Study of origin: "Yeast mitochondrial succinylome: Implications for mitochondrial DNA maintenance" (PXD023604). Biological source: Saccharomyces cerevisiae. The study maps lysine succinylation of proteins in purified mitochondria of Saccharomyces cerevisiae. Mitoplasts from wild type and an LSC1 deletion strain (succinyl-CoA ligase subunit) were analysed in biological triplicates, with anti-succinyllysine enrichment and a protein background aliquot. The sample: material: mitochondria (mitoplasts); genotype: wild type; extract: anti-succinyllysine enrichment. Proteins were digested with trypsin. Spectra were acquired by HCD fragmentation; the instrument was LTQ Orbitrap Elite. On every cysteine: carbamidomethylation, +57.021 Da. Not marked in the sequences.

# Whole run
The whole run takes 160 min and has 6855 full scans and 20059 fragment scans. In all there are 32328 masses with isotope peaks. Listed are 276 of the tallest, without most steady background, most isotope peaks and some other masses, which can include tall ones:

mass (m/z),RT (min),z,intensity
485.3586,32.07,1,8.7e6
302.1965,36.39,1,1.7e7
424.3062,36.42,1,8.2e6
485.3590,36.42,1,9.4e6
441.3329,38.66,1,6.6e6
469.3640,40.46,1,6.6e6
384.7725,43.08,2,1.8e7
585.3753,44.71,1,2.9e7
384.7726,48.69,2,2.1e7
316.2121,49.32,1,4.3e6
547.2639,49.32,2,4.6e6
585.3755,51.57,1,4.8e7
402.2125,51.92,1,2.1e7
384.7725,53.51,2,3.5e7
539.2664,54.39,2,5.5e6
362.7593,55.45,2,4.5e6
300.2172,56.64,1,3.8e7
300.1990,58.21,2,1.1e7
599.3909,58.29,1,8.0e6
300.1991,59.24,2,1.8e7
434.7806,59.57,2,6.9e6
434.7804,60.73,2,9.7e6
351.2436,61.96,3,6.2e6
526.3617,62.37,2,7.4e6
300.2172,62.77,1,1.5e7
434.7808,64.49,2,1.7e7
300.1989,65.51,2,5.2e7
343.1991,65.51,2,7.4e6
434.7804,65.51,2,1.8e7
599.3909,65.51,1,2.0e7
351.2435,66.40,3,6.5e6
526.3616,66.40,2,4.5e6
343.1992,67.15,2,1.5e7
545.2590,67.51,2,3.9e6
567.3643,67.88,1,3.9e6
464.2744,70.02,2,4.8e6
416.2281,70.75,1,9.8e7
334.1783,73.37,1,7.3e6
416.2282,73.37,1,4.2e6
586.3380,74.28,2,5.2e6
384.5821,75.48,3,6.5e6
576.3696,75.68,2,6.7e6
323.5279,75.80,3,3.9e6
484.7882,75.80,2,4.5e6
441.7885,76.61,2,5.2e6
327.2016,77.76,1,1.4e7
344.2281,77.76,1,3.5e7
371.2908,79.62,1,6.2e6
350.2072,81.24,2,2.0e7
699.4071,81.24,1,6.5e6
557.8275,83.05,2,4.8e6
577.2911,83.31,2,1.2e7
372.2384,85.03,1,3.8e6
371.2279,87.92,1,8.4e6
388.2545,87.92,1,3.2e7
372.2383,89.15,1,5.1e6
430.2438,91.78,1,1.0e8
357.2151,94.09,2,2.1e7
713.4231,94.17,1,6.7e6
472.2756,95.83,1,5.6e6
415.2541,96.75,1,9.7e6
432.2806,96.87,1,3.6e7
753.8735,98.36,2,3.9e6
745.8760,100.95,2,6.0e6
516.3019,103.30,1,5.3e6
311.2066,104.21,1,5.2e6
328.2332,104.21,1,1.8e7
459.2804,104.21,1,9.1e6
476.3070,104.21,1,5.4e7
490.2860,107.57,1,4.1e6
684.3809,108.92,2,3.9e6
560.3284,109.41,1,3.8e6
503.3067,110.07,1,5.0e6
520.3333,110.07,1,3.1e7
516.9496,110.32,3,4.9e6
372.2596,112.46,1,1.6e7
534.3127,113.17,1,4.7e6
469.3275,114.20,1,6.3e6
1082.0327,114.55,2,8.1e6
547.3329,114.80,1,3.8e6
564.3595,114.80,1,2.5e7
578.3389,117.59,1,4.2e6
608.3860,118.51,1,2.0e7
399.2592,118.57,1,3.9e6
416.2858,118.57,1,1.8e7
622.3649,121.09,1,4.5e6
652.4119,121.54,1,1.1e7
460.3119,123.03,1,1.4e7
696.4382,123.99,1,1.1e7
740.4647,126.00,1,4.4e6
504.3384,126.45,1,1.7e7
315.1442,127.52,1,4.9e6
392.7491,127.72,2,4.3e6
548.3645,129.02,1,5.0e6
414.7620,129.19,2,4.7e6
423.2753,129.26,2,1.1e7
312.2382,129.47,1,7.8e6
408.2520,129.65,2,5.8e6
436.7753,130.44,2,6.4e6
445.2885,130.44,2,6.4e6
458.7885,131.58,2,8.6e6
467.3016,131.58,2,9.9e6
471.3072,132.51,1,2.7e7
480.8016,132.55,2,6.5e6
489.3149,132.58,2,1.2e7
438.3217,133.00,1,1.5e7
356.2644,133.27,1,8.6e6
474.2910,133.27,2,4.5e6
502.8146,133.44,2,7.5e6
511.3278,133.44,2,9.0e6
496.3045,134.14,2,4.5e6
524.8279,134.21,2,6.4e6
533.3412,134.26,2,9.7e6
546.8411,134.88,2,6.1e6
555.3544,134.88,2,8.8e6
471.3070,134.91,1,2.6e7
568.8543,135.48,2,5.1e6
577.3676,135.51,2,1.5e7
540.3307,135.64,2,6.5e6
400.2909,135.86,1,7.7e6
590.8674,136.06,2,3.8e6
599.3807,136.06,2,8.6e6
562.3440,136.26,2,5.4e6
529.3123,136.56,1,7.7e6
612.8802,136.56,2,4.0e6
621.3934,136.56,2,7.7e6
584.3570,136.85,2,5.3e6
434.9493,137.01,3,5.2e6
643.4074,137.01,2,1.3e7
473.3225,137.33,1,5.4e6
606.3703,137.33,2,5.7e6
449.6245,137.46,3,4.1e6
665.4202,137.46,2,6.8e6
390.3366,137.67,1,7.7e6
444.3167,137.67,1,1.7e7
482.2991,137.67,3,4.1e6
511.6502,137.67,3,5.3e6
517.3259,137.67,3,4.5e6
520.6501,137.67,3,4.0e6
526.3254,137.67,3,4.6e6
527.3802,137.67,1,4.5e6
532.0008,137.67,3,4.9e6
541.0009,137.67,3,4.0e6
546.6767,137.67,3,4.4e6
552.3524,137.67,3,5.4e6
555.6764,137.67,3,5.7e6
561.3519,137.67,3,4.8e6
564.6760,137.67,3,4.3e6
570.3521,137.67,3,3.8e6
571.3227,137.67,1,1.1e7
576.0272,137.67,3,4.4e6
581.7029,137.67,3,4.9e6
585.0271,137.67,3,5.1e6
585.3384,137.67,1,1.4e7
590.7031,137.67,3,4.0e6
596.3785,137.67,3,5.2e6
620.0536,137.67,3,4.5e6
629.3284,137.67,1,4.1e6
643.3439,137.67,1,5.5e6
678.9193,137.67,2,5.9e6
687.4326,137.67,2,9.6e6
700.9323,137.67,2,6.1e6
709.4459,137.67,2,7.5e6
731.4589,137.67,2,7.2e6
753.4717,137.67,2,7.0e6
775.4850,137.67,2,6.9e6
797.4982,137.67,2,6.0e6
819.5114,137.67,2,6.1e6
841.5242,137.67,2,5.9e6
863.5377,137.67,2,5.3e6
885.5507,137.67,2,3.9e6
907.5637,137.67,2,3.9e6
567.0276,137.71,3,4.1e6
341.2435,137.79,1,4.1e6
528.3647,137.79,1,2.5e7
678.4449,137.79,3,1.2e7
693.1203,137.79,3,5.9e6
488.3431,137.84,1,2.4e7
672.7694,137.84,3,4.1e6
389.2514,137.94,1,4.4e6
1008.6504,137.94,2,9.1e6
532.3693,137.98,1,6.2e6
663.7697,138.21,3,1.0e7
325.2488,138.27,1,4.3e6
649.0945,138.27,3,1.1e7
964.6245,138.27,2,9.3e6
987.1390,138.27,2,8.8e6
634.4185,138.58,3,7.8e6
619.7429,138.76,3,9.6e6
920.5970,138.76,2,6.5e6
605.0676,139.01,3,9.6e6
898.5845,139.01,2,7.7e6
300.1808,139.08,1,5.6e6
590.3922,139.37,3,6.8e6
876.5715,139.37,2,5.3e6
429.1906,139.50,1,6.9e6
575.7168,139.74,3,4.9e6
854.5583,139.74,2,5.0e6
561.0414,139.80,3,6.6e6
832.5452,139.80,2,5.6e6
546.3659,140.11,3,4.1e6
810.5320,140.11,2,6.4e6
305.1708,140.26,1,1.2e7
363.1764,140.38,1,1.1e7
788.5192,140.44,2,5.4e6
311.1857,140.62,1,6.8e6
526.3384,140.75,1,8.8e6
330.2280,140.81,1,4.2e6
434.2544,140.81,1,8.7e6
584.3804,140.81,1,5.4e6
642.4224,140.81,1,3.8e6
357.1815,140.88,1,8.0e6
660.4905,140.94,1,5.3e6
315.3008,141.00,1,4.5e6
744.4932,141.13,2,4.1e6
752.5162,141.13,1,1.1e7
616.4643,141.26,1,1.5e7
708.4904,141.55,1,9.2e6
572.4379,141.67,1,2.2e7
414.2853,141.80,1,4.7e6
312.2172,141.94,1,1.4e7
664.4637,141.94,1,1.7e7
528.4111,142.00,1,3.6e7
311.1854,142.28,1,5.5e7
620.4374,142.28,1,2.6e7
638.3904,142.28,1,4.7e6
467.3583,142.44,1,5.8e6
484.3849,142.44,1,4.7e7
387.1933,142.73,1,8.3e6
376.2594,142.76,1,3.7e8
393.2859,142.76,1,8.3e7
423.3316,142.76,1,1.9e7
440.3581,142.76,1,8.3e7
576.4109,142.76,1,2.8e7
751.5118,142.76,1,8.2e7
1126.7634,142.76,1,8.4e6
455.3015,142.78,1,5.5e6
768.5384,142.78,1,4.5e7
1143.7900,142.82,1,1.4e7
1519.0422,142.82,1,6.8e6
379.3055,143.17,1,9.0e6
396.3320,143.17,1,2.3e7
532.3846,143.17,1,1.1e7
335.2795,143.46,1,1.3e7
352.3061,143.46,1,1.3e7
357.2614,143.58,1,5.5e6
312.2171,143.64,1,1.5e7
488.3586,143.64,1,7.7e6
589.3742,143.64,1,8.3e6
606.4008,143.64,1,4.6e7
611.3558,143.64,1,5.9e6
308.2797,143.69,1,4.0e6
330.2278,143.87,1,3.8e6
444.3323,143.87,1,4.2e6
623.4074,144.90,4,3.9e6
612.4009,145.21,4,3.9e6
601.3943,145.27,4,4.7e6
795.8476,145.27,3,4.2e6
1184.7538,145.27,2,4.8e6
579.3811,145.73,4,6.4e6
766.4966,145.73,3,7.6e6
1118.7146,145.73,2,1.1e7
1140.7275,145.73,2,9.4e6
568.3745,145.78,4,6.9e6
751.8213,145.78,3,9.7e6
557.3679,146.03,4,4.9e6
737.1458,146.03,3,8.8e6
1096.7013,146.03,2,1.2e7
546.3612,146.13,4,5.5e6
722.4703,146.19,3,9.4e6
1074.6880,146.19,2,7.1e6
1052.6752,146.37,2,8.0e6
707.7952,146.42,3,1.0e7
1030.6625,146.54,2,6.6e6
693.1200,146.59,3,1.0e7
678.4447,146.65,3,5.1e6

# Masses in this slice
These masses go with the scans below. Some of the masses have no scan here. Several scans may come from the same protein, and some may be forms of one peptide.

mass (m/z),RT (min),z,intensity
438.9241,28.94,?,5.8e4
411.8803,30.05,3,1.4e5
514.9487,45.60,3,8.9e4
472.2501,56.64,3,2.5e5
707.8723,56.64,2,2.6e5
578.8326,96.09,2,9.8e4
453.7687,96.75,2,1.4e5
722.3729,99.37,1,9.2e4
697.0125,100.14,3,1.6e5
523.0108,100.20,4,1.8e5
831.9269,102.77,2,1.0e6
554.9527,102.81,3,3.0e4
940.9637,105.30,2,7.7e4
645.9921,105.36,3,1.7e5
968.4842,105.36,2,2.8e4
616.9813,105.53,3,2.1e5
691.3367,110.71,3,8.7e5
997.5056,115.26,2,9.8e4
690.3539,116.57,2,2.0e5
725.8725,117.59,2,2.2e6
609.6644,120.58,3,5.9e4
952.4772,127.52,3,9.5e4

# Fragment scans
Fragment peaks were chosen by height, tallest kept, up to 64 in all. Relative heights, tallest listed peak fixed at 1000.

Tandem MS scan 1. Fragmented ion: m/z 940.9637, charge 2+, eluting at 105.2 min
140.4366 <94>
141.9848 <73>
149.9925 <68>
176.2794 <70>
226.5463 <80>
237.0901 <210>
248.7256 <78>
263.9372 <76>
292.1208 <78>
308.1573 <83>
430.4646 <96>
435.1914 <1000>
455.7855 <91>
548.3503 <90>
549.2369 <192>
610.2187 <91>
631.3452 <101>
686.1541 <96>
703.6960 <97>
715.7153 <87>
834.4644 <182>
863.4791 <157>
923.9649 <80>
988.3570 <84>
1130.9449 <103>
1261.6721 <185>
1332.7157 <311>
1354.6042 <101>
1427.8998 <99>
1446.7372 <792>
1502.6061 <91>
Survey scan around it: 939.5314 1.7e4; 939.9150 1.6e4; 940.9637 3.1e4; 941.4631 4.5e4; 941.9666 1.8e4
Proposed peptides:
1. HVGLDIK[Succinyl]GQNVANPTAM[Oxidation], probability 0.40
Protein: Isocitrate dehydrogenase [NAD] subunit 1, mitochondrial (IDH1, P28834), if the peptide is right
Fragment assignments:
  237.0901 y2
  435.1914 y4
  549.2369 y5
  863.4791 b7
  1261.6721 b11
  631.3452 b11(2+)
  1332.7157 b12
  1446.7372 b13

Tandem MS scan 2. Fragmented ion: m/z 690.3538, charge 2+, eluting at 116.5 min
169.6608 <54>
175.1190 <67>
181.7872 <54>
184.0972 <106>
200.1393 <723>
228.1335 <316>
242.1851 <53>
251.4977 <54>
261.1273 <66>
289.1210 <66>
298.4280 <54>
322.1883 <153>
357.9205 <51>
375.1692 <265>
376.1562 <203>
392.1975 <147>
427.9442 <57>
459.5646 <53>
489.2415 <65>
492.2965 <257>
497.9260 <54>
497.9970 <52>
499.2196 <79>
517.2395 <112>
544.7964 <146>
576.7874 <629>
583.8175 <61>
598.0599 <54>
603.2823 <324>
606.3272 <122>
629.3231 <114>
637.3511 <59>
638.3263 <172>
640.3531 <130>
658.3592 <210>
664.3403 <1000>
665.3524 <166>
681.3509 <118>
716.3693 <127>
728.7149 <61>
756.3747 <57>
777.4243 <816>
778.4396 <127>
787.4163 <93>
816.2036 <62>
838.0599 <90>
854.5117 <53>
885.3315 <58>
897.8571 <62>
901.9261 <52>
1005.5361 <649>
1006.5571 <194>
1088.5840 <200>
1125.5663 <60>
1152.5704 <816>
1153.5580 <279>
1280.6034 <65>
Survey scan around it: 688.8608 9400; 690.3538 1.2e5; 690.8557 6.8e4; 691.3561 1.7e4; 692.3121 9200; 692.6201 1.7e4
Proposed peptides:
1. NIM[Oxidation]K[Succinyl]LGDGLFR, probability 0.90
Protein: Isocitrate dehydrogenase [NAD] subunit 1, mitochondrial (IDH1, P28834)
Fragment assignments:
  175.1190 y1
  322.1883 y2
  492.2965 y4
  664.3403 y6
  777.4243 y7
  1005.5361 y8
  1152.5704 y9
  576.7874 y9(2+)
  228.1335 b2
  375.1692 b3
  603.2823 b4
  716.3693 b5
  200.1393 a2
  681.3509 precursor-H2O(2+)
  261.1273 internal IM[Oxidation]
  376.1562 internal M[Oxidation]K[Succinyl]

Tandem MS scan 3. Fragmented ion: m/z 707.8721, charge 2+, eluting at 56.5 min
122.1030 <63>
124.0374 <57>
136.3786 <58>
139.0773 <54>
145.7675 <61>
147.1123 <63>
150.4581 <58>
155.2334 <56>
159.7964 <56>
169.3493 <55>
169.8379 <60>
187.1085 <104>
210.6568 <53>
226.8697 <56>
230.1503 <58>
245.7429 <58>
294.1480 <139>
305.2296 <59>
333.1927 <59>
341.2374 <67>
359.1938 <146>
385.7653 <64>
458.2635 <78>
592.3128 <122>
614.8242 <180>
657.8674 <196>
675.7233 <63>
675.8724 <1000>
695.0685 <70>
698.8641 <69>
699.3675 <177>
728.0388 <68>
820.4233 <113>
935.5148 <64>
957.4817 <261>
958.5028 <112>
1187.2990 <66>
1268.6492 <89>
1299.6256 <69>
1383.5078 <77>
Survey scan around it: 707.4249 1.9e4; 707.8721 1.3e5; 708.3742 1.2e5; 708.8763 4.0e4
Proposed peptides:
1. SVTAVHK[Succinyl]ANIM[Oxidation]K, probability 0.99
Protein: Isocitrate dehydrogenase [NAD] subunit 1, mitochondrial (IDH1, P28834)
Fragment assignments:
  147.1123 y1
  294.1480 y2
  592.3128 y5
  820.4233 y6
  957.4817 y7
  614.8242 y10(2+)
  187.1085 b2
  359.1938 b4
  458.2635 b5
  1268.6492 b11
  230.1503 y2-CH4SO
  675.8724 precursor-CH4SO(2+)
  698.8641 precursor-H2O(2+)
  699.3675 precursor-NH3(2+)

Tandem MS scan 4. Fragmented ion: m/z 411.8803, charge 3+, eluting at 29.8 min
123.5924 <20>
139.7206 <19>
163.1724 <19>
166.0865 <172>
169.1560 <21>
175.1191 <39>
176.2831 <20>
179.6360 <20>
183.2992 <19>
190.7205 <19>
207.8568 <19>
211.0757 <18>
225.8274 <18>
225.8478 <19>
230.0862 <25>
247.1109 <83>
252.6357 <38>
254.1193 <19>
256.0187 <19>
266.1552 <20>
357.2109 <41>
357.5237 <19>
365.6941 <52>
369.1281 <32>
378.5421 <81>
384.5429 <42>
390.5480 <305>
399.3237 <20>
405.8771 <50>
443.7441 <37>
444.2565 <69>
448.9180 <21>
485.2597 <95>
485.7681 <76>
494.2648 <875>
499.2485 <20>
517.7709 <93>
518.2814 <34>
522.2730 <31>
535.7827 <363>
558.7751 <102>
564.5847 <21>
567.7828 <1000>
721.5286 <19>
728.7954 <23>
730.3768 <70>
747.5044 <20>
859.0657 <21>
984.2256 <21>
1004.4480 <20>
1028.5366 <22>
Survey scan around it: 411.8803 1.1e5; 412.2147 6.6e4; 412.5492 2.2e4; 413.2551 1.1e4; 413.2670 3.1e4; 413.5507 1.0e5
Proposed peptides:
1. VM[Oxidation]TRPK[Succinyl]TER, probability 0.99
Protein: Isocitrate dehydrogenase [NAD] subunit 1, mitochondrial (IDH1, P28834)
Fragment assignments:
  175.1191 y1
  730.3768 y5
  365.6941 y5(2+)
  443.7441 y6(2+)
  494.2648 y7(2+)
  567.7828 y8(2+)
  247.1109 b2
  252.6357 b4(2+)
  485.2597 y7-H2O(2+)
  535.7827 y8-CH4SO(2+)
  558.7751 y8-H2O(2+)
  390.5480 precursor-CH4SO(3+)
  405.8771 precursor-H2O(3+)

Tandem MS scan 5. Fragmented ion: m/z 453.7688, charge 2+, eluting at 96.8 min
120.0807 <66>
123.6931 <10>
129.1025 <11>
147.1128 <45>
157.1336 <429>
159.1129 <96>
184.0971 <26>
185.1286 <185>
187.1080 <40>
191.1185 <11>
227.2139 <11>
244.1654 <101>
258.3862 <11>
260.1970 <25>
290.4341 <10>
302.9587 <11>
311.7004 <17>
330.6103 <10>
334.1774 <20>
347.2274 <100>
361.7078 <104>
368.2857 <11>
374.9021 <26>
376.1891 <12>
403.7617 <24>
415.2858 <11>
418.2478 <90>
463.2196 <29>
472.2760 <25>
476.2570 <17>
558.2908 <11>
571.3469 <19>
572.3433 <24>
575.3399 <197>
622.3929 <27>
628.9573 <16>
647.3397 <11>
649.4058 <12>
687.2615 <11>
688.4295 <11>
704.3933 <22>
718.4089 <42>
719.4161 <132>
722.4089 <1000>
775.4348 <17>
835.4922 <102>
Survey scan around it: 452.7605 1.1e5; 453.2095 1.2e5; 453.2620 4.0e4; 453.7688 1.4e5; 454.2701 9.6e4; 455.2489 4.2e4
Proposed peptides:
1. ALFK[Succinyl]SLK, probability 0.90
Protein: Isocitrate dehydrogenase [NAD] subunit 1, mitochondrial (IDH1, P28834)
Fragment assignments:
  147.1128 y1
  260.1970 y2
  347.2274 y3
  575.3399 y4
  722.4089 y5
  361.7078 y5(2+)
  835.4922 y6
  418.2478 y6(2+)
  185.1286 b2
  647.3397 b5
  129.1025 y1-H2O
  704.3933 y5-H2O
  157.1336 a2
  376.1891 internal FK[Succinyl]
  463.2196 internal FK[Succinyl]S
  120.0807 immonium F

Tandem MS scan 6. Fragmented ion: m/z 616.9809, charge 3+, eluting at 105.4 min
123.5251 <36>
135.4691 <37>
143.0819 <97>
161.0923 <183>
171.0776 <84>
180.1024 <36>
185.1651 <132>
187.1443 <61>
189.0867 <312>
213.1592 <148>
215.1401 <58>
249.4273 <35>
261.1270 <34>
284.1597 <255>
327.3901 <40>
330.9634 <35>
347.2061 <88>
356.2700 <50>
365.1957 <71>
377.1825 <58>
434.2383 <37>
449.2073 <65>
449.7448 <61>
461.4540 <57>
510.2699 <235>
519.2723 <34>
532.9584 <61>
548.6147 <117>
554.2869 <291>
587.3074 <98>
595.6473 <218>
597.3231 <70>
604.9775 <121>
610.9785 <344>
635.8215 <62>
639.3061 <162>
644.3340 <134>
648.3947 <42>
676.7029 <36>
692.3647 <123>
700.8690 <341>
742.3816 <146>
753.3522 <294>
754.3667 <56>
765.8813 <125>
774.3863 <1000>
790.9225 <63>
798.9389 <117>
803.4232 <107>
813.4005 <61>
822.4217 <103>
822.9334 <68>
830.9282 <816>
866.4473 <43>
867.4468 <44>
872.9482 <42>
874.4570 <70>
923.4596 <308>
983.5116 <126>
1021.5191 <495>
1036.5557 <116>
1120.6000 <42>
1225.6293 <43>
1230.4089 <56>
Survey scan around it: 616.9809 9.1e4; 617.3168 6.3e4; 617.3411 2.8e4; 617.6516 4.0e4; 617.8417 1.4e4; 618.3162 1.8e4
Proposed peptides:
1. STLM[Oxidation]LNHLGLNEYATR, probability 0.99
Protein: Isocitrate dehydrogenase [NAD] subunit 1, mitochondrial (IDH1, P28834)
Fragment assignments:
  347.2061 y3
  510.2699 y4
  639.3061 y5
  753.3522 y6
  377.1825 y6(2+)
  866.4473 y7
  923.4596 y8
  1036.5557 y9
  587.3074 y10(2+)
  644.3340 y11(2+)
  700.8690 y12(2+)
  774.3863 y13(2+)
  830.9282 y14(2+)
  554.2869 y14(3+)
  189.0867 b2
  449.2073 b4
  813.4005 b7
  983.5116 b9
  635.8215 y11-NH3(2+)
  692.3647 y12-NH3(2+)
  765.8813 y13-NH3(2+)
  822.4217 y14-NH3(2+)
  872.9482 y15-NH3(2+)
  171.0776 b2-H2O
  284.1597 b3-H2O
  161.0923 a2
  595.6473 precursor-CH4SO(3+)
  610.9785 precursor-H2O(3+)
  187.1443 internal TL-CO
  215.1401 internal TL
  261.1270 internal LM[Oxidation]
  365.1957 internal LNH
  867.4468 y7 M+1

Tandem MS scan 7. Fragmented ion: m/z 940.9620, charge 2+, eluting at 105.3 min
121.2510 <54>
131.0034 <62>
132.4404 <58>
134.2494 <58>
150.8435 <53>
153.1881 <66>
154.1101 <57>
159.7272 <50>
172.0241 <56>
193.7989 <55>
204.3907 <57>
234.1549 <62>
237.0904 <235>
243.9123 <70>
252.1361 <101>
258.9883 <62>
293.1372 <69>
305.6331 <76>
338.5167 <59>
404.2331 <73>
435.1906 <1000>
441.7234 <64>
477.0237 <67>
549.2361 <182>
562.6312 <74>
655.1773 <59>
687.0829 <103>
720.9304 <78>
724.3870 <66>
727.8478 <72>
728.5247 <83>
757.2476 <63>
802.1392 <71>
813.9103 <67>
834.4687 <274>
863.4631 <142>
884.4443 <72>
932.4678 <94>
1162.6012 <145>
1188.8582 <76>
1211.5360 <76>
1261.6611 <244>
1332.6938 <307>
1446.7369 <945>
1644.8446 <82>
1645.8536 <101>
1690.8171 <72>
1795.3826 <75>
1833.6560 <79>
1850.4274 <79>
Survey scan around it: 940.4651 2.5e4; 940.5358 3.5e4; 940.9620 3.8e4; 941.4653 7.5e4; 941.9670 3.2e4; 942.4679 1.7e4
Proposed peptides:
1. HVGLDIK[Succinyl]GQNVANPTAM[Oxidation], probability 0.40
Protein: Isocitrate dehydrogenase [NAD] subunit 1, mitochondrial (IDH1, P28834), if the peptide is right
Fragment assignments:
  237.0904 y2
  435.1906 y4
  549.2361 y5
  863.4631 b7
  1162.6012 b10
  1261.6611 b11
  1332.6938 b12
  1446.7369 b13
  1644.8446 b15
  813.9103 b15-H2O(2+)
  1645.8536 b15 M+1

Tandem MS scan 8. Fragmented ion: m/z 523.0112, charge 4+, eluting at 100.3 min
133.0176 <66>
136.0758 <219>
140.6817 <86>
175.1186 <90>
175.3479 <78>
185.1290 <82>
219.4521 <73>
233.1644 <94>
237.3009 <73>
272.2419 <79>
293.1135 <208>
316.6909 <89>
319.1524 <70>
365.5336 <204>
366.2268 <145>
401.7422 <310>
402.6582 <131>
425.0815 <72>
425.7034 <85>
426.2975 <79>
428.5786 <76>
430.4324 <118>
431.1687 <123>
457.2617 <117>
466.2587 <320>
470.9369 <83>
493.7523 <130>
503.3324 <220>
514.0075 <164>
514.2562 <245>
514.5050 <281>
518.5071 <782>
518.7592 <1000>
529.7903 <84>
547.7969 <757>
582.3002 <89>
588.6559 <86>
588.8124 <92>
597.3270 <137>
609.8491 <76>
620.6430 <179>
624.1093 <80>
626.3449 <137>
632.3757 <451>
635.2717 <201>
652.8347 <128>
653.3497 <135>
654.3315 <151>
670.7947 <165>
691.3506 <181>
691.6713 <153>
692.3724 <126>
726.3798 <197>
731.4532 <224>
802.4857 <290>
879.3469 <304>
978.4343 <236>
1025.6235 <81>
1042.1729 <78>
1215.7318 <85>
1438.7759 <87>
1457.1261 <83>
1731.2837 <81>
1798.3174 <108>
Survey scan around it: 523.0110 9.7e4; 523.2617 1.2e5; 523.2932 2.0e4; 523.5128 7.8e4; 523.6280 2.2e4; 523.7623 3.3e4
Proposed peptides:
1. QTDHK[Succinyl]EGVYEAVESLKR, probability 0.99
Protein: Isocitrate dehydrogenase [NAD] subunit 1, mitochondrial (IDH1, P28834)
Fragment assignments:
  175.1186 y1
  503.3324 y4
  632.3757 y5
  316.6909 y5(2+)
  731.4532 y6
  366.2268 y6(2+)
  802.4857 y7
  401.7422 y7(2+)
  466.2587 y8(2+)
  547.7969 y9(2+)
  365.5336 y9(3+)
  597.3270 y10(2+)
  582.3002 y14(3+)
  620.6430 y15(3+)
  654.3315 y16(3+)
  457.2617 y8-H2O(2+)
  588.8124 y10-NH3(2+)
  879.3469 b7-NH3
  978.4343 b8-NH3
  635.2717 b10-H2O(2+)
  670.7947 b11-H2O(2+)
  518.5071 precursor-H2O(4+)
  518.7592 precursor-NH3(4+)
  293.1135 internal YE
  136.0758 immonium Y

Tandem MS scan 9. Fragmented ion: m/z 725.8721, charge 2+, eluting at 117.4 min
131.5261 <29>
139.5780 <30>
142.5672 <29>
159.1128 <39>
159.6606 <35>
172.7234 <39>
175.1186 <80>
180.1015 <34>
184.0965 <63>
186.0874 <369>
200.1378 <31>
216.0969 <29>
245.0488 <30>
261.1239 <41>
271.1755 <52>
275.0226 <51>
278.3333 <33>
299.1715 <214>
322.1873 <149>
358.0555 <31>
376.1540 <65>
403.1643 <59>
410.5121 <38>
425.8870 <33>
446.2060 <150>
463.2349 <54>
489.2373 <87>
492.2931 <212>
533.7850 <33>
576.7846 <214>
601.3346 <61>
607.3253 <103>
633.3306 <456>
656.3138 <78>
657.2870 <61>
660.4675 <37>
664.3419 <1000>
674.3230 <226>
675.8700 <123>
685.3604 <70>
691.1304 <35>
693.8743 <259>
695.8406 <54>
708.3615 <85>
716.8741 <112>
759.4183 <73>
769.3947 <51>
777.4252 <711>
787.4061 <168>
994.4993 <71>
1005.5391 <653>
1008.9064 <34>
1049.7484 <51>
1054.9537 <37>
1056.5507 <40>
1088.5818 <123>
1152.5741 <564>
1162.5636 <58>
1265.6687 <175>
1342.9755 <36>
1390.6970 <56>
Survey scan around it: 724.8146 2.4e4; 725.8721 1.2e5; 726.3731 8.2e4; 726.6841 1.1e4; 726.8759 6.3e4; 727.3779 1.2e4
Compared with scan 2, this peptide measures about 71.04 Da heavier. The peaks in common include scan 2's y1, y2, y4, y6, y7, y8, y9 and y9(2+). Shifted by that mass: scan 2's b2 to 299.1715 (b3 here), b3 to 446.2060 (b4 here), b4 to 674.3230 (b5 here), b5 to 787.4061 (b6 here).
Proposed peptides:
1. ANIM[Oxidation]K[Succinyl]LGDGLFR, probability 0.99
Protein: Isocitrate dehydrogenase [NAD] subunit 1, mitochondrial (IDH1, P28834)
Fragment assignments:
  175.1186 y1
  322.1873 y2
  492.2931 y4
  607.3253 y5
  664.3419 y6
  777.4252 y7
  1005.5391 y8
  1152.5741 y9
  576.7846 y9(2+)
  1265.6687 y10
  633.3306 y10(2+)
  186.0874 b2
  299.1715 b3
  446.2060 b4
  674.3230 b5
  787.4061 b6
  759.4183 y7-H2O
  601.3346 y10-CH4SO(2+)
  656.3138 b5-H2O
  657.2870 b5-NH3
  769.3947 b6-H2O
  271.1755 a3
  693.8743 precursor-CH4SO(2+)
  716.8741 precursor-H2O(2+)
  376.1540 internal M[Oxidation]K[Succinyl]
  489.2373 internal IM[Oxidation]K[Succinyl]

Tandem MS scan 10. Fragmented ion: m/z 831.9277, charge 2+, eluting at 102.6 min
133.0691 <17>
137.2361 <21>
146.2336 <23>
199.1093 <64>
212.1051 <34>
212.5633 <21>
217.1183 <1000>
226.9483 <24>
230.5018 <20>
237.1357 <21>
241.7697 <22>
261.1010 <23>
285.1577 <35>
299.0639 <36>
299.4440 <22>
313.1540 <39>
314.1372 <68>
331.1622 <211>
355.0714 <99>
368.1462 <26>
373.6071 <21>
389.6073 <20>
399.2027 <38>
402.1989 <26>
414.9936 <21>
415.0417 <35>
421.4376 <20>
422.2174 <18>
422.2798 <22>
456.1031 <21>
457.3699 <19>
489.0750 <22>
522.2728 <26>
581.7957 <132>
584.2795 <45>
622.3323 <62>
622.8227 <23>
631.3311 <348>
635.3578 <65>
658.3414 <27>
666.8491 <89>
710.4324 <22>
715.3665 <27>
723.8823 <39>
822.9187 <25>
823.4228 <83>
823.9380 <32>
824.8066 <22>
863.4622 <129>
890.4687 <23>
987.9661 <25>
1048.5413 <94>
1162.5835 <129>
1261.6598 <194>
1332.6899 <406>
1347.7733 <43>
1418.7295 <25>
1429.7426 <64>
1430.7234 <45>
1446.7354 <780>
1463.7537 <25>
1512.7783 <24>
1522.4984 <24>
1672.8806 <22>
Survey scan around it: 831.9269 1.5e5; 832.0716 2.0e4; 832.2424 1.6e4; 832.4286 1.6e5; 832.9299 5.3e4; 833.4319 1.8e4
Proposed peptides:
1. HVGLDIK[Succinyl]GQNVANPT, probability 0.90
Protein: Isocitrate dehydrogenase [NAD] subunit 1, mitochondrial (IDH1, P28834)
Fragment assignments:
  217.1183 y2
  331.1622 y3
  402.1989 y4
  237.1357 b2
  522.2728 b5
  635.3578 b6
  863.4622 b7
  1048.5413 b9
  1162.5835 b10
  581.7957 b10(2+)
  1261.6598 b11
  631.3311 b11(2+)
  1332.6899 b12
  666.8491 b12(2+)
  1446.7354 b13
  199.1093 y2-H2O
  313.1540 y3-H2O
  314.1372 y3-NH3
  622.3323 b11-H2O(2+)
  622.8227 b11-NH3(2+)
  658.3414 b12-NH3(2+)
  715.3665 b13-NH3(2+)
  822.9187 precursor-H2O(2+)
  823.4228 precursor-NH3(2+)
  212.1051 internal NP
  285.1577 internal NVA

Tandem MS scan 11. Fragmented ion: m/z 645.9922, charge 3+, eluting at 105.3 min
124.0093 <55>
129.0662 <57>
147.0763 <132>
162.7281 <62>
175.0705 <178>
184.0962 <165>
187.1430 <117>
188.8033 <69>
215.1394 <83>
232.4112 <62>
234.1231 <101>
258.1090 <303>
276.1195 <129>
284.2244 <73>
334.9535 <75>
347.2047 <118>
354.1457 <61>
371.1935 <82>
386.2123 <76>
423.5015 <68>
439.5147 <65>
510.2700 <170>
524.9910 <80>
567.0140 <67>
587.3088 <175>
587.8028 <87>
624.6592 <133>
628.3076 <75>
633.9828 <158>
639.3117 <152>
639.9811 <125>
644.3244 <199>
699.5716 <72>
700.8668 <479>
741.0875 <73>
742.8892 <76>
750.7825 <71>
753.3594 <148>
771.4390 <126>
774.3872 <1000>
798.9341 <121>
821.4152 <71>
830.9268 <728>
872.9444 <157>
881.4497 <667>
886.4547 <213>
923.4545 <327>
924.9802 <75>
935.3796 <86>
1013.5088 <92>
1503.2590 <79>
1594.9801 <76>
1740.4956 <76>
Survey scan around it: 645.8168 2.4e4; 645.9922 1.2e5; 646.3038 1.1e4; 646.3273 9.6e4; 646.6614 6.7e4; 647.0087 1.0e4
Relative to scan 6, the neutral mass is about 87.03 Da heavier. The peaks in common include that scan's y5, y6, y8, y10(2+), y11(2+), y12(2+), y13(2+) and y14(2+). Moved by the same mass: that scan's b2 to 276.1195 (b3 here).
Proposed peptides:
1. SSTLM[Oxidation]LNHLGLNEYATR, probability 0.99
Protein: Isocitrate dehydrogenase [NAD] subunit 1, mitochondrial (IDH1, P28834)
Fragment assignments:
  347.2047 y3
  510.2700 y4
  639.3117 y5
  753.3594 y6
  923.4545 y8
  587.3088 y10(2+)
  644.3244 y11(2+)
  700.8668 y12(2+)
  774.3872 y13(2+)
  830.9268 y14(2+)
  881.4497 y15(2+)
  924.9802 y16(2+)
  175.0705 b2
  276.1195 b3
  1013.5088 b9
  798.9341 y14-CH4SO(2+)
  872.9444 y15-NH3(2+)
  258.1090 b3-H2O
  371.1935 b4-H2O
  147.0763 a2
  624.6592 precursor-CH4SO(3+)
  639.9811 precursor-H2O(3+)
  187.1430 internal TL-CO
  215.1394 internal TL

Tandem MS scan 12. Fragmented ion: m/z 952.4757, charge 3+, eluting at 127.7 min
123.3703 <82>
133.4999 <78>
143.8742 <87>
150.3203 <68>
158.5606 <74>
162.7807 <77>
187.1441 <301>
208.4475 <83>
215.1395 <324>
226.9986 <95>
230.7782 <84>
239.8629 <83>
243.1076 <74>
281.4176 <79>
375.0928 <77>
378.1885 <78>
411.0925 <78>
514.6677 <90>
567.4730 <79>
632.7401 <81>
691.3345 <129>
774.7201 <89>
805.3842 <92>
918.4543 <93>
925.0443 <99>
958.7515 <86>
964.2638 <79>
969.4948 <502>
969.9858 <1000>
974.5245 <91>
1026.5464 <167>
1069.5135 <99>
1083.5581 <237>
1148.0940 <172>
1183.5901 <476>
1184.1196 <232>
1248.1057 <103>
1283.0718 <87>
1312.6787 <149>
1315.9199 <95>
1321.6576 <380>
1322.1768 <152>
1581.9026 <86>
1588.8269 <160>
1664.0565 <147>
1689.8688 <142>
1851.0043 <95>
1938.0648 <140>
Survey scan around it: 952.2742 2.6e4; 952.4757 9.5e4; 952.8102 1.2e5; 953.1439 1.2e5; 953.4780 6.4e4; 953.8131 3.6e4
Proposed peptides:
1. TIFEAENIPIDWETINIK[Succinyl]QTDHK, probability 0.70
2. TIFEAENIPIDWETINIKQTDHK[Succinyl], probability 0.20
Protein: Isocitrate dehydrogenase [NAD] subunit 1, mitochondrial (IDH1, P28834)
Fragment assignments, taking the likeliest candidate:
  969.4948 y7
  1083.5581 y8
  215.1395 b2
  691.3345 b6
  805.3842 b7
  918.4543 b8
  187.1441 a2

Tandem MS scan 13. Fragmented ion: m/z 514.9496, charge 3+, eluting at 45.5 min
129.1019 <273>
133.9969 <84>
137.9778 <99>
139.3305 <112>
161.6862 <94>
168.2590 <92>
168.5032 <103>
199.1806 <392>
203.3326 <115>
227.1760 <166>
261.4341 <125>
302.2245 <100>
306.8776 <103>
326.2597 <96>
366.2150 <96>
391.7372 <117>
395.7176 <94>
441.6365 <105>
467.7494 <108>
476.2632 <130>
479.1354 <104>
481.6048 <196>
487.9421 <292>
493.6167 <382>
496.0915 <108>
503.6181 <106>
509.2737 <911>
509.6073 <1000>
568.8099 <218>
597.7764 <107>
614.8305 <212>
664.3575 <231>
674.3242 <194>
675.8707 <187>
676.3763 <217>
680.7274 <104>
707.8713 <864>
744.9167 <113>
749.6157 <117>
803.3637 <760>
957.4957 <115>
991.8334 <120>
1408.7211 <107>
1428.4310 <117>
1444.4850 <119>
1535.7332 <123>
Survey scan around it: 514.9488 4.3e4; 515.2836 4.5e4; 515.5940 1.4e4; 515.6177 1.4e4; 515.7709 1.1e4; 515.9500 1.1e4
Proposed peptides:
1. KSVTAVHK[Succinyl]ANIM[Oxidation]K, probability 0.80
2. KSVTAVHKANIM[Oxidation]K[Succinyl], probability 0.20
Protein: Isocitrate dehydrogenase [NAD] subunit 1, mitochondrial (IDH1, P28834)
Fragment assignments, taking the likeliest candidate:
  957.4957 y7
  614.8305 y10(2+)
  664.3575 y11(2+)
  707.8713 y12(2+)
  476.2632 b8(2+)
  568.8099 b10(2+)
  129.1019 y1-H2O
  675.8707 y12-CH4SO(2+)
  467.7494 b8-NH3(2+)
  493.6167 precursor-CH4SO(3+)
  509.2737 precursor-NH3(3+)
  509.6073 precursor-NH3(3+) M+1
  676.3763 y12-CH4SO(2+) M+1

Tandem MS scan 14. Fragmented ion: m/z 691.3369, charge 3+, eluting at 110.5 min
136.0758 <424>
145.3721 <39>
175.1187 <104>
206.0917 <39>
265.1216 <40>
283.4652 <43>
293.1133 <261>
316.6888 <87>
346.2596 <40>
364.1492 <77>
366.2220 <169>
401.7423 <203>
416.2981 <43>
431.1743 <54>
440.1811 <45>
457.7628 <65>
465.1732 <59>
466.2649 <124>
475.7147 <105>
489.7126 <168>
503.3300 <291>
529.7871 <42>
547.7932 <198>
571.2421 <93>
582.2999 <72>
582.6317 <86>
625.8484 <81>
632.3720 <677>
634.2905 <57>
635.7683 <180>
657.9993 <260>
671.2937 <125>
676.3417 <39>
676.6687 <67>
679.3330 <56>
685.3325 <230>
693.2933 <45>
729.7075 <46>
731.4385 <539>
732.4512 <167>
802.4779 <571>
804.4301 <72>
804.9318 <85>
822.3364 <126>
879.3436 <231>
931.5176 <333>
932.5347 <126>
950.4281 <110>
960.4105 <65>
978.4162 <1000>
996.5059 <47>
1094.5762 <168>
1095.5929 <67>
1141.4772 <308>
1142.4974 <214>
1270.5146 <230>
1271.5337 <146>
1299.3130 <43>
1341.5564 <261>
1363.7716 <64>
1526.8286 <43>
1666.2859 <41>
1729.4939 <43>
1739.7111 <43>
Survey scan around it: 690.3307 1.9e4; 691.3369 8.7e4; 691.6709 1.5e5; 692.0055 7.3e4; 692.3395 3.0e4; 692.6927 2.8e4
Compared with scan 8, this peptide measures about 17.03 Da lighter. The peaks in common include that scan's y5(2+), y6, y6(2+), y7, y7(2+), y8(2+), y9(2+) and y14(3+).
Proposed peptides:
1. [Gln->pyro-Glu]-QTDHK[Succinyl]EGVYEAVESLKR, probability 0.99
Protein: Isocitrate dehydrogenase [NAD] subunit 1, mitochondrial (IDH1, P28834)
Fragment assignments:
  175.1187 y1
  416.2981 y3
  503.3300 y4
  632.3720 y5
  316.6888 y5(2+)
  731.4385 y6
  366.2220 y6(2+)
  802.4779 y7
  401.7423 y7(2+)
  931.5176 y8
  466.2649 y8(2+)
  1094.5762 y9
  547.7932 y9(2+)
  625.8484 y11(2+)
  804.4301 y13(2+)
  582.2999 y14(3+)
  465.1732 b4
  693.2933 b5
  822.3364 b6
  879.3436 b7
  440.1811 b7(2+)
  978.4162 b8
  489.7126 b8(2+)
  1141.4772 b9
  571.2421 b9(2+)
  1270.5146 b10
  635.7683 b10(2+)
  1341.5564 b11
  671.2937 b11(2+)
  431.1743 b7-H2O(2+)
  960.4105 b8-H2O
  685.3325 precursor-H2O(3+)
  293.1133 internal YE
  364.1492 internal YEA
  136.0758 immonium Y
  582.6317 y14(3+) M+1
  804.9318 y13(2+) M+1

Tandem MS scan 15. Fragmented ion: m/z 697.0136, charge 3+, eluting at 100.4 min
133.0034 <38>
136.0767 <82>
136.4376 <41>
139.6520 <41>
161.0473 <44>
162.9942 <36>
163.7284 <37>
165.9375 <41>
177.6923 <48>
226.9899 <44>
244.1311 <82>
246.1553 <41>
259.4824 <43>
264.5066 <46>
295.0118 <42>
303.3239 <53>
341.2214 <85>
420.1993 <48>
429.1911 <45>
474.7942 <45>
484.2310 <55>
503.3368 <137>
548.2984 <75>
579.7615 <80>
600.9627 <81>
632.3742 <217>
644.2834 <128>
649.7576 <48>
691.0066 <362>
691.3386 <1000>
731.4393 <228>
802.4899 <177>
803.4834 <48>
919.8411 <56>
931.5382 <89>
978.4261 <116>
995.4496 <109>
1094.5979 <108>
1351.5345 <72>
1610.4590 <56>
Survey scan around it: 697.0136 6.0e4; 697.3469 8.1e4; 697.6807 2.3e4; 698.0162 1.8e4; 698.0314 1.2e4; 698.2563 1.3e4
The same neutral mass as scan 8, at another charge and at about the same time. Recurring here: scan 8's y4, y5, y6 and y7.
Proposed peptides:
1. QTDHK[Succinyl]EGVYEAVESLKR, probability 0.90
Protein: Isocitrate dehydrogenase [NAD] subunit 1, mitochondrial (IDH1, P28834)
Fragment assignments:
  503.3368 y4
  632.3742 y5
  731.4393 y6
  802.4899 y7
  931.5382 y8
  1094.5979 y9
  995.4496 b8
  579.7615 b9(2+)
  644.2834 b10(2+)
  978.4261 b8-NH3
  691.0066 precursor-H2O(3+)
  691.3386 precursor-NH3(3+)
  136.0767 immonium Y

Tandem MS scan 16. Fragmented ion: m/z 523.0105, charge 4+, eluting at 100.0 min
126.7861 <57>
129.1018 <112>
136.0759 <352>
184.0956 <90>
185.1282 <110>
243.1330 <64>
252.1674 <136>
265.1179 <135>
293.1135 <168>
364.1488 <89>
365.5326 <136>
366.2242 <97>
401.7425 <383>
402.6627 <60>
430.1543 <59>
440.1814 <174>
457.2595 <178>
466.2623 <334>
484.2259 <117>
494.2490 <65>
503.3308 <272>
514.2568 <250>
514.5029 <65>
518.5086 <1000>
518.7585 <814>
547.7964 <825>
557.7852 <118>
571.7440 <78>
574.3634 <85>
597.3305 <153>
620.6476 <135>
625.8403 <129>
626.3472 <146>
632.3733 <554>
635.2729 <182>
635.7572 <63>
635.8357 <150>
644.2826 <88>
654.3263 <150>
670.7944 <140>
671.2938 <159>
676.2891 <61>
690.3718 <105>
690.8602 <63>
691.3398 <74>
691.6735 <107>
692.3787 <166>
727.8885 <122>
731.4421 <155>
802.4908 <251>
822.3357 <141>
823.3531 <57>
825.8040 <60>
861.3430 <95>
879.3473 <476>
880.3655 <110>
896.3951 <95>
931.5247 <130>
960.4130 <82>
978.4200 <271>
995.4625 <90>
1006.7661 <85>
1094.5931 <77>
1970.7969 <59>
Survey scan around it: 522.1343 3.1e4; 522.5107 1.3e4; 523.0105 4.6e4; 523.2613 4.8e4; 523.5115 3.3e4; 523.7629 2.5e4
The same precursor as scan 8 and at about the same time. The peaks in common include that scan's y7, y7(2+), y8(2+), y9(2+), y9(3+), y10(2+), y15(3+) and y16(3+).
Proposed peptides:
1. QTDHK[Succinyl]EGVYEAVESLKR, probability 0.99
Protein: Isocitrate dehydrogenase [NAD] subunit 1, mitochondrial (IDH1, P28834)
Fragment assignments:
  503.3308 y4
  252.1674 y4(2+)
  632.3733 y5
  731.4421 y6
  366.2242 y6(2+)
  802.4908 y7
  401.7425 y7(2+)
  931.5247 y8
  466.2623 y8(2+)
  1094.5931 y9
  547.7964 y9(2+)
  365.5326 y9(3+)
  597.3305 y10(2+)
  625.8403 y11(2+)
  690.3718 y12(2+)
  620.6476 y15(3+)
  654.3263 y16(3+)
  644.2826 b10(2+)
  457.2595 y8-H2O(2+)
  822.3357 b6-NH3
  879.3473 b7-NH3
  440.1814 b7-NH3(2+)
  978.4200 b8-NH3
  635.2729 b10-H2O(2+)
  635.7572 b10-NH3(2+)
  670.7944 b11-H2O(2+)
  671.2938 b11-NH3(2+)
  518.5086 precursor-H2O(4+)
  518.7585 precursor-NH3(4+)
  265.1179 internal YE-CO
  293.1135 internal YE
  364.1488 internal YEA
  136.0759 immonium Y
  626.3472 y11(2+) M+1

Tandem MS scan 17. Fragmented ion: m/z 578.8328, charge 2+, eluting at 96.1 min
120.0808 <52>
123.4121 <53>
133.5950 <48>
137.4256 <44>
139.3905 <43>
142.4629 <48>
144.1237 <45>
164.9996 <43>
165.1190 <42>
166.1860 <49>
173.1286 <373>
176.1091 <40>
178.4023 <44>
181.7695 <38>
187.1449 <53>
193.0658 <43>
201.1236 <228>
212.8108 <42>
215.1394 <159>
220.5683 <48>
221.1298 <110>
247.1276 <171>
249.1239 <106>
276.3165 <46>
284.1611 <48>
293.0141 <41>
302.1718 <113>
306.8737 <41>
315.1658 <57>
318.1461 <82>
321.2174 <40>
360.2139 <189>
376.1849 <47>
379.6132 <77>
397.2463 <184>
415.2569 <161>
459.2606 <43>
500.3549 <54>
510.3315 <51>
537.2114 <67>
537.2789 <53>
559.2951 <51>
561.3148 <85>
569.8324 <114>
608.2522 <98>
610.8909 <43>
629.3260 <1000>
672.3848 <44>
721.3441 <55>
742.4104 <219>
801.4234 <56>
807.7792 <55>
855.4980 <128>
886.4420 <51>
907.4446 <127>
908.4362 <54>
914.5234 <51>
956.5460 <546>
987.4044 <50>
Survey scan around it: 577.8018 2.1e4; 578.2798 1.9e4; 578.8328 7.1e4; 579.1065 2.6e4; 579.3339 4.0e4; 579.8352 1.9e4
Proposed peptides:
1. TVTLIPGDGVGK, probability 0.85
Protein: Isocitrate dehydrogenase [NAD] subunit 1, mitochondrial (IDH1, P28834)
Fragment assignments:
  629.3260 y7
  315.1658 y7(2+)
  742.4104 y8
  855.4980 y9
  956.5460 y10
  201.1236 b2
  302.1718 b3
  415.2569 b4
  284.1611 b3-H2O
  397.2463 b4-H2O
  510.3315 b5-H2O
  173.1286 a2
  569.8324 precursor-H2O(2+)
  187.1449 internal TL-CO
  215.1394 internal TL

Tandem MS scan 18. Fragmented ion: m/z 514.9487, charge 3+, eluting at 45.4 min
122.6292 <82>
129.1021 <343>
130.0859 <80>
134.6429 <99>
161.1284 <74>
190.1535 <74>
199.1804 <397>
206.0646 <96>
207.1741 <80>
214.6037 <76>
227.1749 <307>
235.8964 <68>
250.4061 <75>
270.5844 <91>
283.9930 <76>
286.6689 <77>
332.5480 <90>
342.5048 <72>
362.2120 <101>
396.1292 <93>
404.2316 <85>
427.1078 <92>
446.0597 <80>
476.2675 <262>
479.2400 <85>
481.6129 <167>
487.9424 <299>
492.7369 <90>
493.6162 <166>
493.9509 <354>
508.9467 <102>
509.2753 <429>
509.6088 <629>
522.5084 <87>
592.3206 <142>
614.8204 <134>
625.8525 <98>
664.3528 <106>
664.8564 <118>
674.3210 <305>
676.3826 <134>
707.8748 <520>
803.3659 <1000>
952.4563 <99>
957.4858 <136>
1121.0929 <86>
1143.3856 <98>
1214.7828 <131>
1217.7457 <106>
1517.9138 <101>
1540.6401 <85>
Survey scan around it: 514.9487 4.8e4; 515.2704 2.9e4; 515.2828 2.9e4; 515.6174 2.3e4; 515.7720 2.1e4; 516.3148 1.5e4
Compared with scan 3, the neutral mass is about 128.09 Da heavier. Shared peaks include scan 3's y5, y7 and y10(2+).
Proposed peptides:
1. KSVTAVHK[Succinyl]ANIM[Oxidation]K, probability 0.98
Protein: Isocitrate dehydrogenase [NAD] subunit 1, mitochondrial (IDH1, P28834)
Fragment assignments:
  592.3206 y5
  957.4858 y7
  479.2400 y7(2+)
  614.8204 y10(2+)
  664.3528 y11(2+)
  707.8748 y12(2+)
  362.2120 b7(2+)
  476.2675 b8(2+)
  129.1021 y1-H2O
  130.0859 y1-NH3
  493.6162 precursor-CH4SO(3+)
  508.9467 precursor-H2O(3+)
  509.2753 precursor-NH3(3+)
  509.6088 precursor-NH3(3+) M+1
  664.8564 y11(2+) M+1

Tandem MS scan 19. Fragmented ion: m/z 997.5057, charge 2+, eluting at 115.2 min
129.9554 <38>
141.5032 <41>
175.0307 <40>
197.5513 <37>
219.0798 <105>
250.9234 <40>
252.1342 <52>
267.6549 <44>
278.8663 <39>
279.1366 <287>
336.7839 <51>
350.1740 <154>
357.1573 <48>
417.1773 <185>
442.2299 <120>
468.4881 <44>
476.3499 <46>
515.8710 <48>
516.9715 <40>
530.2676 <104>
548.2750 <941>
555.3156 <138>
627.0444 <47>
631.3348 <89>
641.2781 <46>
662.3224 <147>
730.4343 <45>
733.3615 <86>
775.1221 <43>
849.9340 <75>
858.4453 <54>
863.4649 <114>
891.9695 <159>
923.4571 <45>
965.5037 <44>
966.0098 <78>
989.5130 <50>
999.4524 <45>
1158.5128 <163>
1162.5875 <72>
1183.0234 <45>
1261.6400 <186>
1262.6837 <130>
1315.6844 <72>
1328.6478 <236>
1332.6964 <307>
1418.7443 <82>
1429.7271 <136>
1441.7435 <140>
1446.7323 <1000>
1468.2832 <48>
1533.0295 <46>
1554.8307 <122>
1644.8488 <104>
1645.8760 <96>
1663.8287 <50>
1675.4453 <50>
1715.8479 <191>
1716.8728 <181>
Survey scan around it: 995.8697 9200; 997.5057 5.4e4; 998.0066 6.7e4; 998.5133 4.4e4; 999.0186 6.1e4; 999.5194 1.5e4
Proposed peptides:
1. HVGLDIK[Succinyl]GQNVANPTAM[Oxidation]I, probability 0.40
Protein: Isocitrate dehydrogenase [NAD] subunit 1, mitochondrial (IDH1, P28834), if the peptide is right
Fragment assignments:
  279.1366 y2
  350.1740 y3
  548.2750 y5
  662.3224 y6
  733.3615 y7
  863.4649 b7
  1162.5875 b10
  1261.6400 b11
  631.3348 b11(2+)
  1332.6964 b12
  1446.7323 b13
  1644.8488 b15
  1715.8479 b16
  858.4453 b16(2+)
  530.2676 y5-H2O
  1315.6844 b12-NH3
  1429.7271 b13-NH3
  849.9340 b16-NH3(2+)
  923.4571 b17-NH3(2+)
  1418.7443 a13
  965.5037 precursor-CH4SO(2+)
  219.0798 internal AM[Oxidation]
  966.0098 precursor-CH4SO(2+) M+1

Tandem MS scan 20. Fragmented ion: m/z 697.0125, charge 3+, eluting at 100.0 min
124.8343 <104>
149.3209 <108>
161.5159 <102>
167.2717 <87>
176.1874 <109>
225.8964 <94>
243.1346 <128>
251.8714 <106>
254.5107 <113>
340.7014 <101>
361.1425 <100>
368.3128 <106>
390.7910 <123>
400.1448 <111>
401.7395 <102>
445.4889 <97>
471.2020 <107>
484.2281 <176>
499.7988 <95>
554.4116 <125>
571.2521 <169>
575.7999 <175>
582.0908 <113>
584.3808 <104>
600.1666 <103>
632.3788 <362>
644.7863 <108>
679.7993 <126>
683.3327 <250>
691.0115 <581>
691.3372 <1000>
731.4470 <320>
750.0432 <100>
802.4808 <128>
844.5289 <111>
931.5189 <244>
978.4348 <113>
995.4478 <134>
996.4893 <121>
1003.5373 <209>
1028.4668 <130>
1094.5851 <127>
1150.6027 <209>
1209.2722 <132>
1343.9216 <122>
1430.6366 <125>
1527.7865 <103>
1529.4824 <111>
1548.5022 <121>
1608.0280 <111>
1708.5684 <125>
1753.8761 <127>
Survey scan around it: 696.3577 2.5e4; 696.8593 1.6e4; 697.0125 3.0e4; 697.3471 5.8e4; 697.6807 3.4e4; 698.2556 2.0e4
The same neutral mass as scan 8, at another charge and at about the same time. Recurring here: that scan's y5, y6, y7 and y7(2+).
Proposed peptides:
1. QTDHK[Succinyl]EGVYEAVESLKR, probability 0.90
Protein: Isocitrate dehydrogenase [NAD] subunit 1, mitochondrial (IDH1, P28834)
Fragment assignments:
  632.3788 y5
  731.4470 y6
  802.4808 y7
  401.7395 y7(2+)
  931.5189 y8
  1094.5851 y9
  995.4478 b8
  679.7993 b11(2+)
  978.4348 b8-NH3
  571.2521 b9-NH3(2+)
  691.0115 precursor-H2O(3+)
  691.3372 precursor-NH3(3+)

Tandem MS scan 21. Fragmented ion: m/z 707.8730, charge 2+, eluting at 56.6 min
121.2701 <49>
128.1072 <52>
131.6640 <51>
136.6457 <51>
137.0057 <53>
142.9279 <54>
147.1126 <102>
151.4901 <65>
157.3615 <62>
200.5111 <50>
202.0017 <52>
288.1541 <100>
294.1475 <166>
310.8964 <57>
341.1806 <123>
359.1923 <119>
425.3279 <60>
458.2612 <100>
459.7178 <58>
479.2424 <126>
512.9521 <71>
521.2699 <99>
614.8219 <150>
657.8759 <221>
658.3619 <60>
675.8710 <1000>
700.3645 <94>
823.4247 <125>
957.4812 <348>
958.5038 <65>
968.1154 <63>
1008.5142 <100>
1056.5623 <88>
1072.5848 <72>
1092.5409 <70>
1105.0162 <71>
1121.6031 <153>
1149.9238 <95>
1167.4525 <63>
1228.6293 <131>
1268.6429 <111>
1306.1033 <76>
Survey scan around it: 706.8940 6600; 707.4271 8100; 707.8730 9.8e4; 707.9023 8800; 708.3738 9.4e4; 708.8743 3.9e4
Same precursor as scan 3 and at about the same time. Shared peaks include that scan's b4, b5, b11, y1, y2, y7 and y10(2+).
Proposed peptides:
1. SVTAVHK[Succinyl]ANIM[Oxidation]K, probability 0.99
Protein: Isocitrate dehydrogenase [NAD] subunit 1, mitochondrial (IDH1, P28834)
Fragment assignments:
  147.1126 y1
  294.1475 y2
  521.2699 y4
  957.4812 y7
  479.2424 y7(2+)
  1056.5623 y8
  1228.6293 y10
  614.8219 y10(2+)
  288.1541 b3
  359.1923 b4
  458.2612 b5
  823.4247 b7
  1008.5142 b9
  1121.6031 b10
  1268.6429 b11
  341.1806 b4-H2O
  675.8710 precursor-CH4SO(2+)

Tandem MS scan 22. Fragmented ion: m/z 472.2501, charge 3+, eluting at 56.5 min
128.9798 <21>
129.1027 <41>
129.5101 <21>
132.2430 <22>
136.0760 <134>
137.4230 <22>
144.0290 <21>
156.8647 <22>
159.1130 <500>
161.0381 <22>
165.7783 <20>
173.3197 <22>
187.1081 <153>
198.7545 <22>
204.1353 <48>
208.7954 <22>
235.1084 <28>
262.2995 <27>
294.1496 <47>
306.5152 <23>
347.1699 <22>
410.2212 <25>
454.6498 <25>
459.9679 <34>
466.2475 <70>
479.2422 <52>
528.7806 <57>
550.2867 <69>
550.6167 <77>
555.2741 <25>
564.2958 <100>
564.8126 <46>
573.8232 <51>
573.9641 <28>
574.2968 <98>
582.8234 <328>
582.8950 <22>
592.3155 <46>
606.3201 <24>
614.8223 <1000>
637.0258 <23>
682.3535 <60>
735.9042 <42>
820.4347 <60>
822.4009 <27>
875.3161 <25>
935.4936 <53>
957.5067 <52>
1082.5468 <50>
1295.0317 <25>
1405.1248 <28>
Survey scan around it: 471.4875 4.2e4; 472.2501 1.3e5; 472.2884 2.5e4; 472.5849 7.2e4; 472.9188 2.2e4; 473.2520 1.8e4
The same neutral mass as scan 3, in a different charge state and at about the same time. The peaks in common include that scan's b2, y2, y5, y6 and y10(2+).
Proposed peptides:
1. SVTAVHK[Succinyl]ANIM[Oxidation]K, probability 0.99
Protein: Isocitrate dehydrogenase [NAD] subunit 1, mitochondrial (IDH1, P28834)
Fragment assignments:
  294.1496 y2
  592.3155 y5
  820.4347 y6
  479.2422 y7(2+)
  528.7806 y8(2+)
  564.2958 y9(2+)
  614.8223 y10(2+)
  410.2212 y10(3+)
  187.1081 b2
  129.1027 y1-H2O
  582.8234 y10-CH4SO(2+)
  159.1130 a2
  466.2475 precursor-H2O(3+)

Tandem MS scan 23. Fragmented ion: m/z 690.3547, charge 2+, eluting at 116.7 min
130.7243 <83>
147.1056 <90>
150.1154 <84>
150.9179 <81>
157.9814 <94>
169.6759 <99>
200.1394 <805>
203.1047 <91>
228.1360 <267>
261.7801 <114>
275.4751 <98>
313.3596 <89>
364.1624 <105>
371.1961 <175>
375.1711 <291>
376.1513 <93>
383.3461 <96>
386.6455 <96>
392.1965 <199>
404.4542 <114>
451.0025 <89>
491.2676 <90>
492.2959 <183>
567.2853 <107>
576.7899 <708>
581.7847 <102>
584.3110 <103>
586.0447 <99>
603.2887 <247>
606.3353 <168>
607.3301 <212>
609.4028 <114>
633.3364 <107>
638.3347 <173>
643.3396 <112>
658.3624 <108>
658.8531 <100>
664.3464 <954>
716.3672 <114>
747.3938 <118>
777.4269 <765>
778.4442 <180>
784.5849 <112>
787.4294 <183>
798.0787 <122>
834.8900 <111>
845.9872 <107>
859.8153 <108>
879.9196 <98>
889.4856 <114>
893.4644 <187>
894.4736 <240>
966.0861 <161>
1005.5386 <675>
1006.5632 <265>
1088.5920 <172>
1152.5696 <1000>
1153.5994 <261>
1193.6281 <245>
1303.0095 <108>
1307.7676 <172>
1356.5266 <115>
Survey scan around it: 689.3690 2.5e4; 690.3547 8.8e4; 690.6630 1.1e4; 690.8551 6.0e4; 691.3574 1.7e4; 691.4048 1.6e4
Same precursor as scan 2 and at about the same time. Recurring here: that scan's b4, b5, y4, y6, y7, y8, y9 and y9(2+).
Proposed peptides:
1. NIM[Oxidation]K[Succinyl]LGDGLFR, probability 0.90
Protein: Isocitrate dehydrogenase [NAD] subunit 1, mitochondrial (IDH1, P28834)
Fragment assignments:
  492.2959 y4
  607.3301 y5
  664.3464 y6
  777.4269 y7
  1005.5386 y8
  1152.5696 y9
  576.7899 y9(2+)
  633.3364 y10(2+)
  228.1360 b2
  375.1711 b3
  603.2887 b4
  716.3672 b5
  200.1394 a2

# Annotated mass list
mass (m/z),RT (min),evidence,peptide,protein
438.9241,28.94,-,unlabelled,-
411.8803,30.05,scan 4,VM[Oxidation]TRPK[Succinyl]TER,IDH1
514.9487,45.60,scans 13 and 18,KSVTAVHK[Succinyl]ANIM[Oxidation]K,IDH1
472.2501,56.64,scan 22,SVTAVHK[Succinyl]ANIM[Oxidation]K,IDH1
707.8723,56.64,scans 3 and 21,SVTAVHK[Succinyl]ANIM[Oxidation]K,IDH1
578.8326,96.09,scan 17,TVTLIPGDGVGK,IDH1
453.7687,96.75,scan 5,ALFK[Succinyl]SLK,IDH1
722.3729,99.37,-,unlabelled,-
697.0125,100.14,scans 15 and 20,QTDHK[Succinyl]EGVYEAVESLKR,IDH1
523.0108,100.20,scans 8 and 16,QTDHK[Succinyl]EGVYEAVESLKR,IDH1
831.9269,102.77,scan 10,HVGLDIK[Succinyl]GQNVANPT,IDH1
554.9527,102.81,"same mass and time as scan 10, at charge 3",HVGLDIK[Succinyl]GQNVANPT,IDH1
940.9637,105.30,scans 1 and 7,HVGLDIK[Succinyl]GQNVANPTAM[Oxidation] (only a guess),"IDH1, if the peptide is right"
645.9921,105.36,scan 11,SSTLM[Oxidation]LNHLGLNEYATR,IDH1
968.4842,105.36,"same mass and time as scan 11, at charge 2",SSTLM[Oxidation]LNHLGLNEYATR,IDH1
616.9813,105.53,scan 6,STLM[Oxidation]LNHLGLNEYATR,IDH1
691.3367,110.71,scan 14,[Gln->pyro-Glu]-QTDHK[Succinyl]EGVYEAVESLKR,IDH1
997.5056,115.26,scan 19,HVGLDIK[Succinyl]GQNVANPTAM[Oxidation]I (only a guess),"IDH1, if the peptide is right"
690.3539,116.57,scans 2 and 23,NIM[Oxidation]K[Succinyl]LGDGLFR,IDH1
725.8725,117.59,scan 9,ANIM[Oxidation]K[Succinyl]LGDGLFR,IDH1
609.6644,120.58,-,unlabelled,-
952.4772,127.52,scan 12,TIFEAENIPIDWETINIK[Succinyl]QTDHK (site uncertain),IDH1

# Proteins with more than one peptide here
- Scans 2, 3, 4, 5, 6, 8, 9, 10, 11, 12, 13, 14, 15, 16, 17, 18, 20, 21, 22 and 23: 12 peptides of Isocitrate dehydrogenase [NAD] subunit 1, mitochondrial (IDH1, P28834). These scans cover residues 30-41, 49-83, 119-125, 164-172, 187-206, 286-300 and 305-321 of its 360 residues. Scans 1, 7 and 19 may belong here too.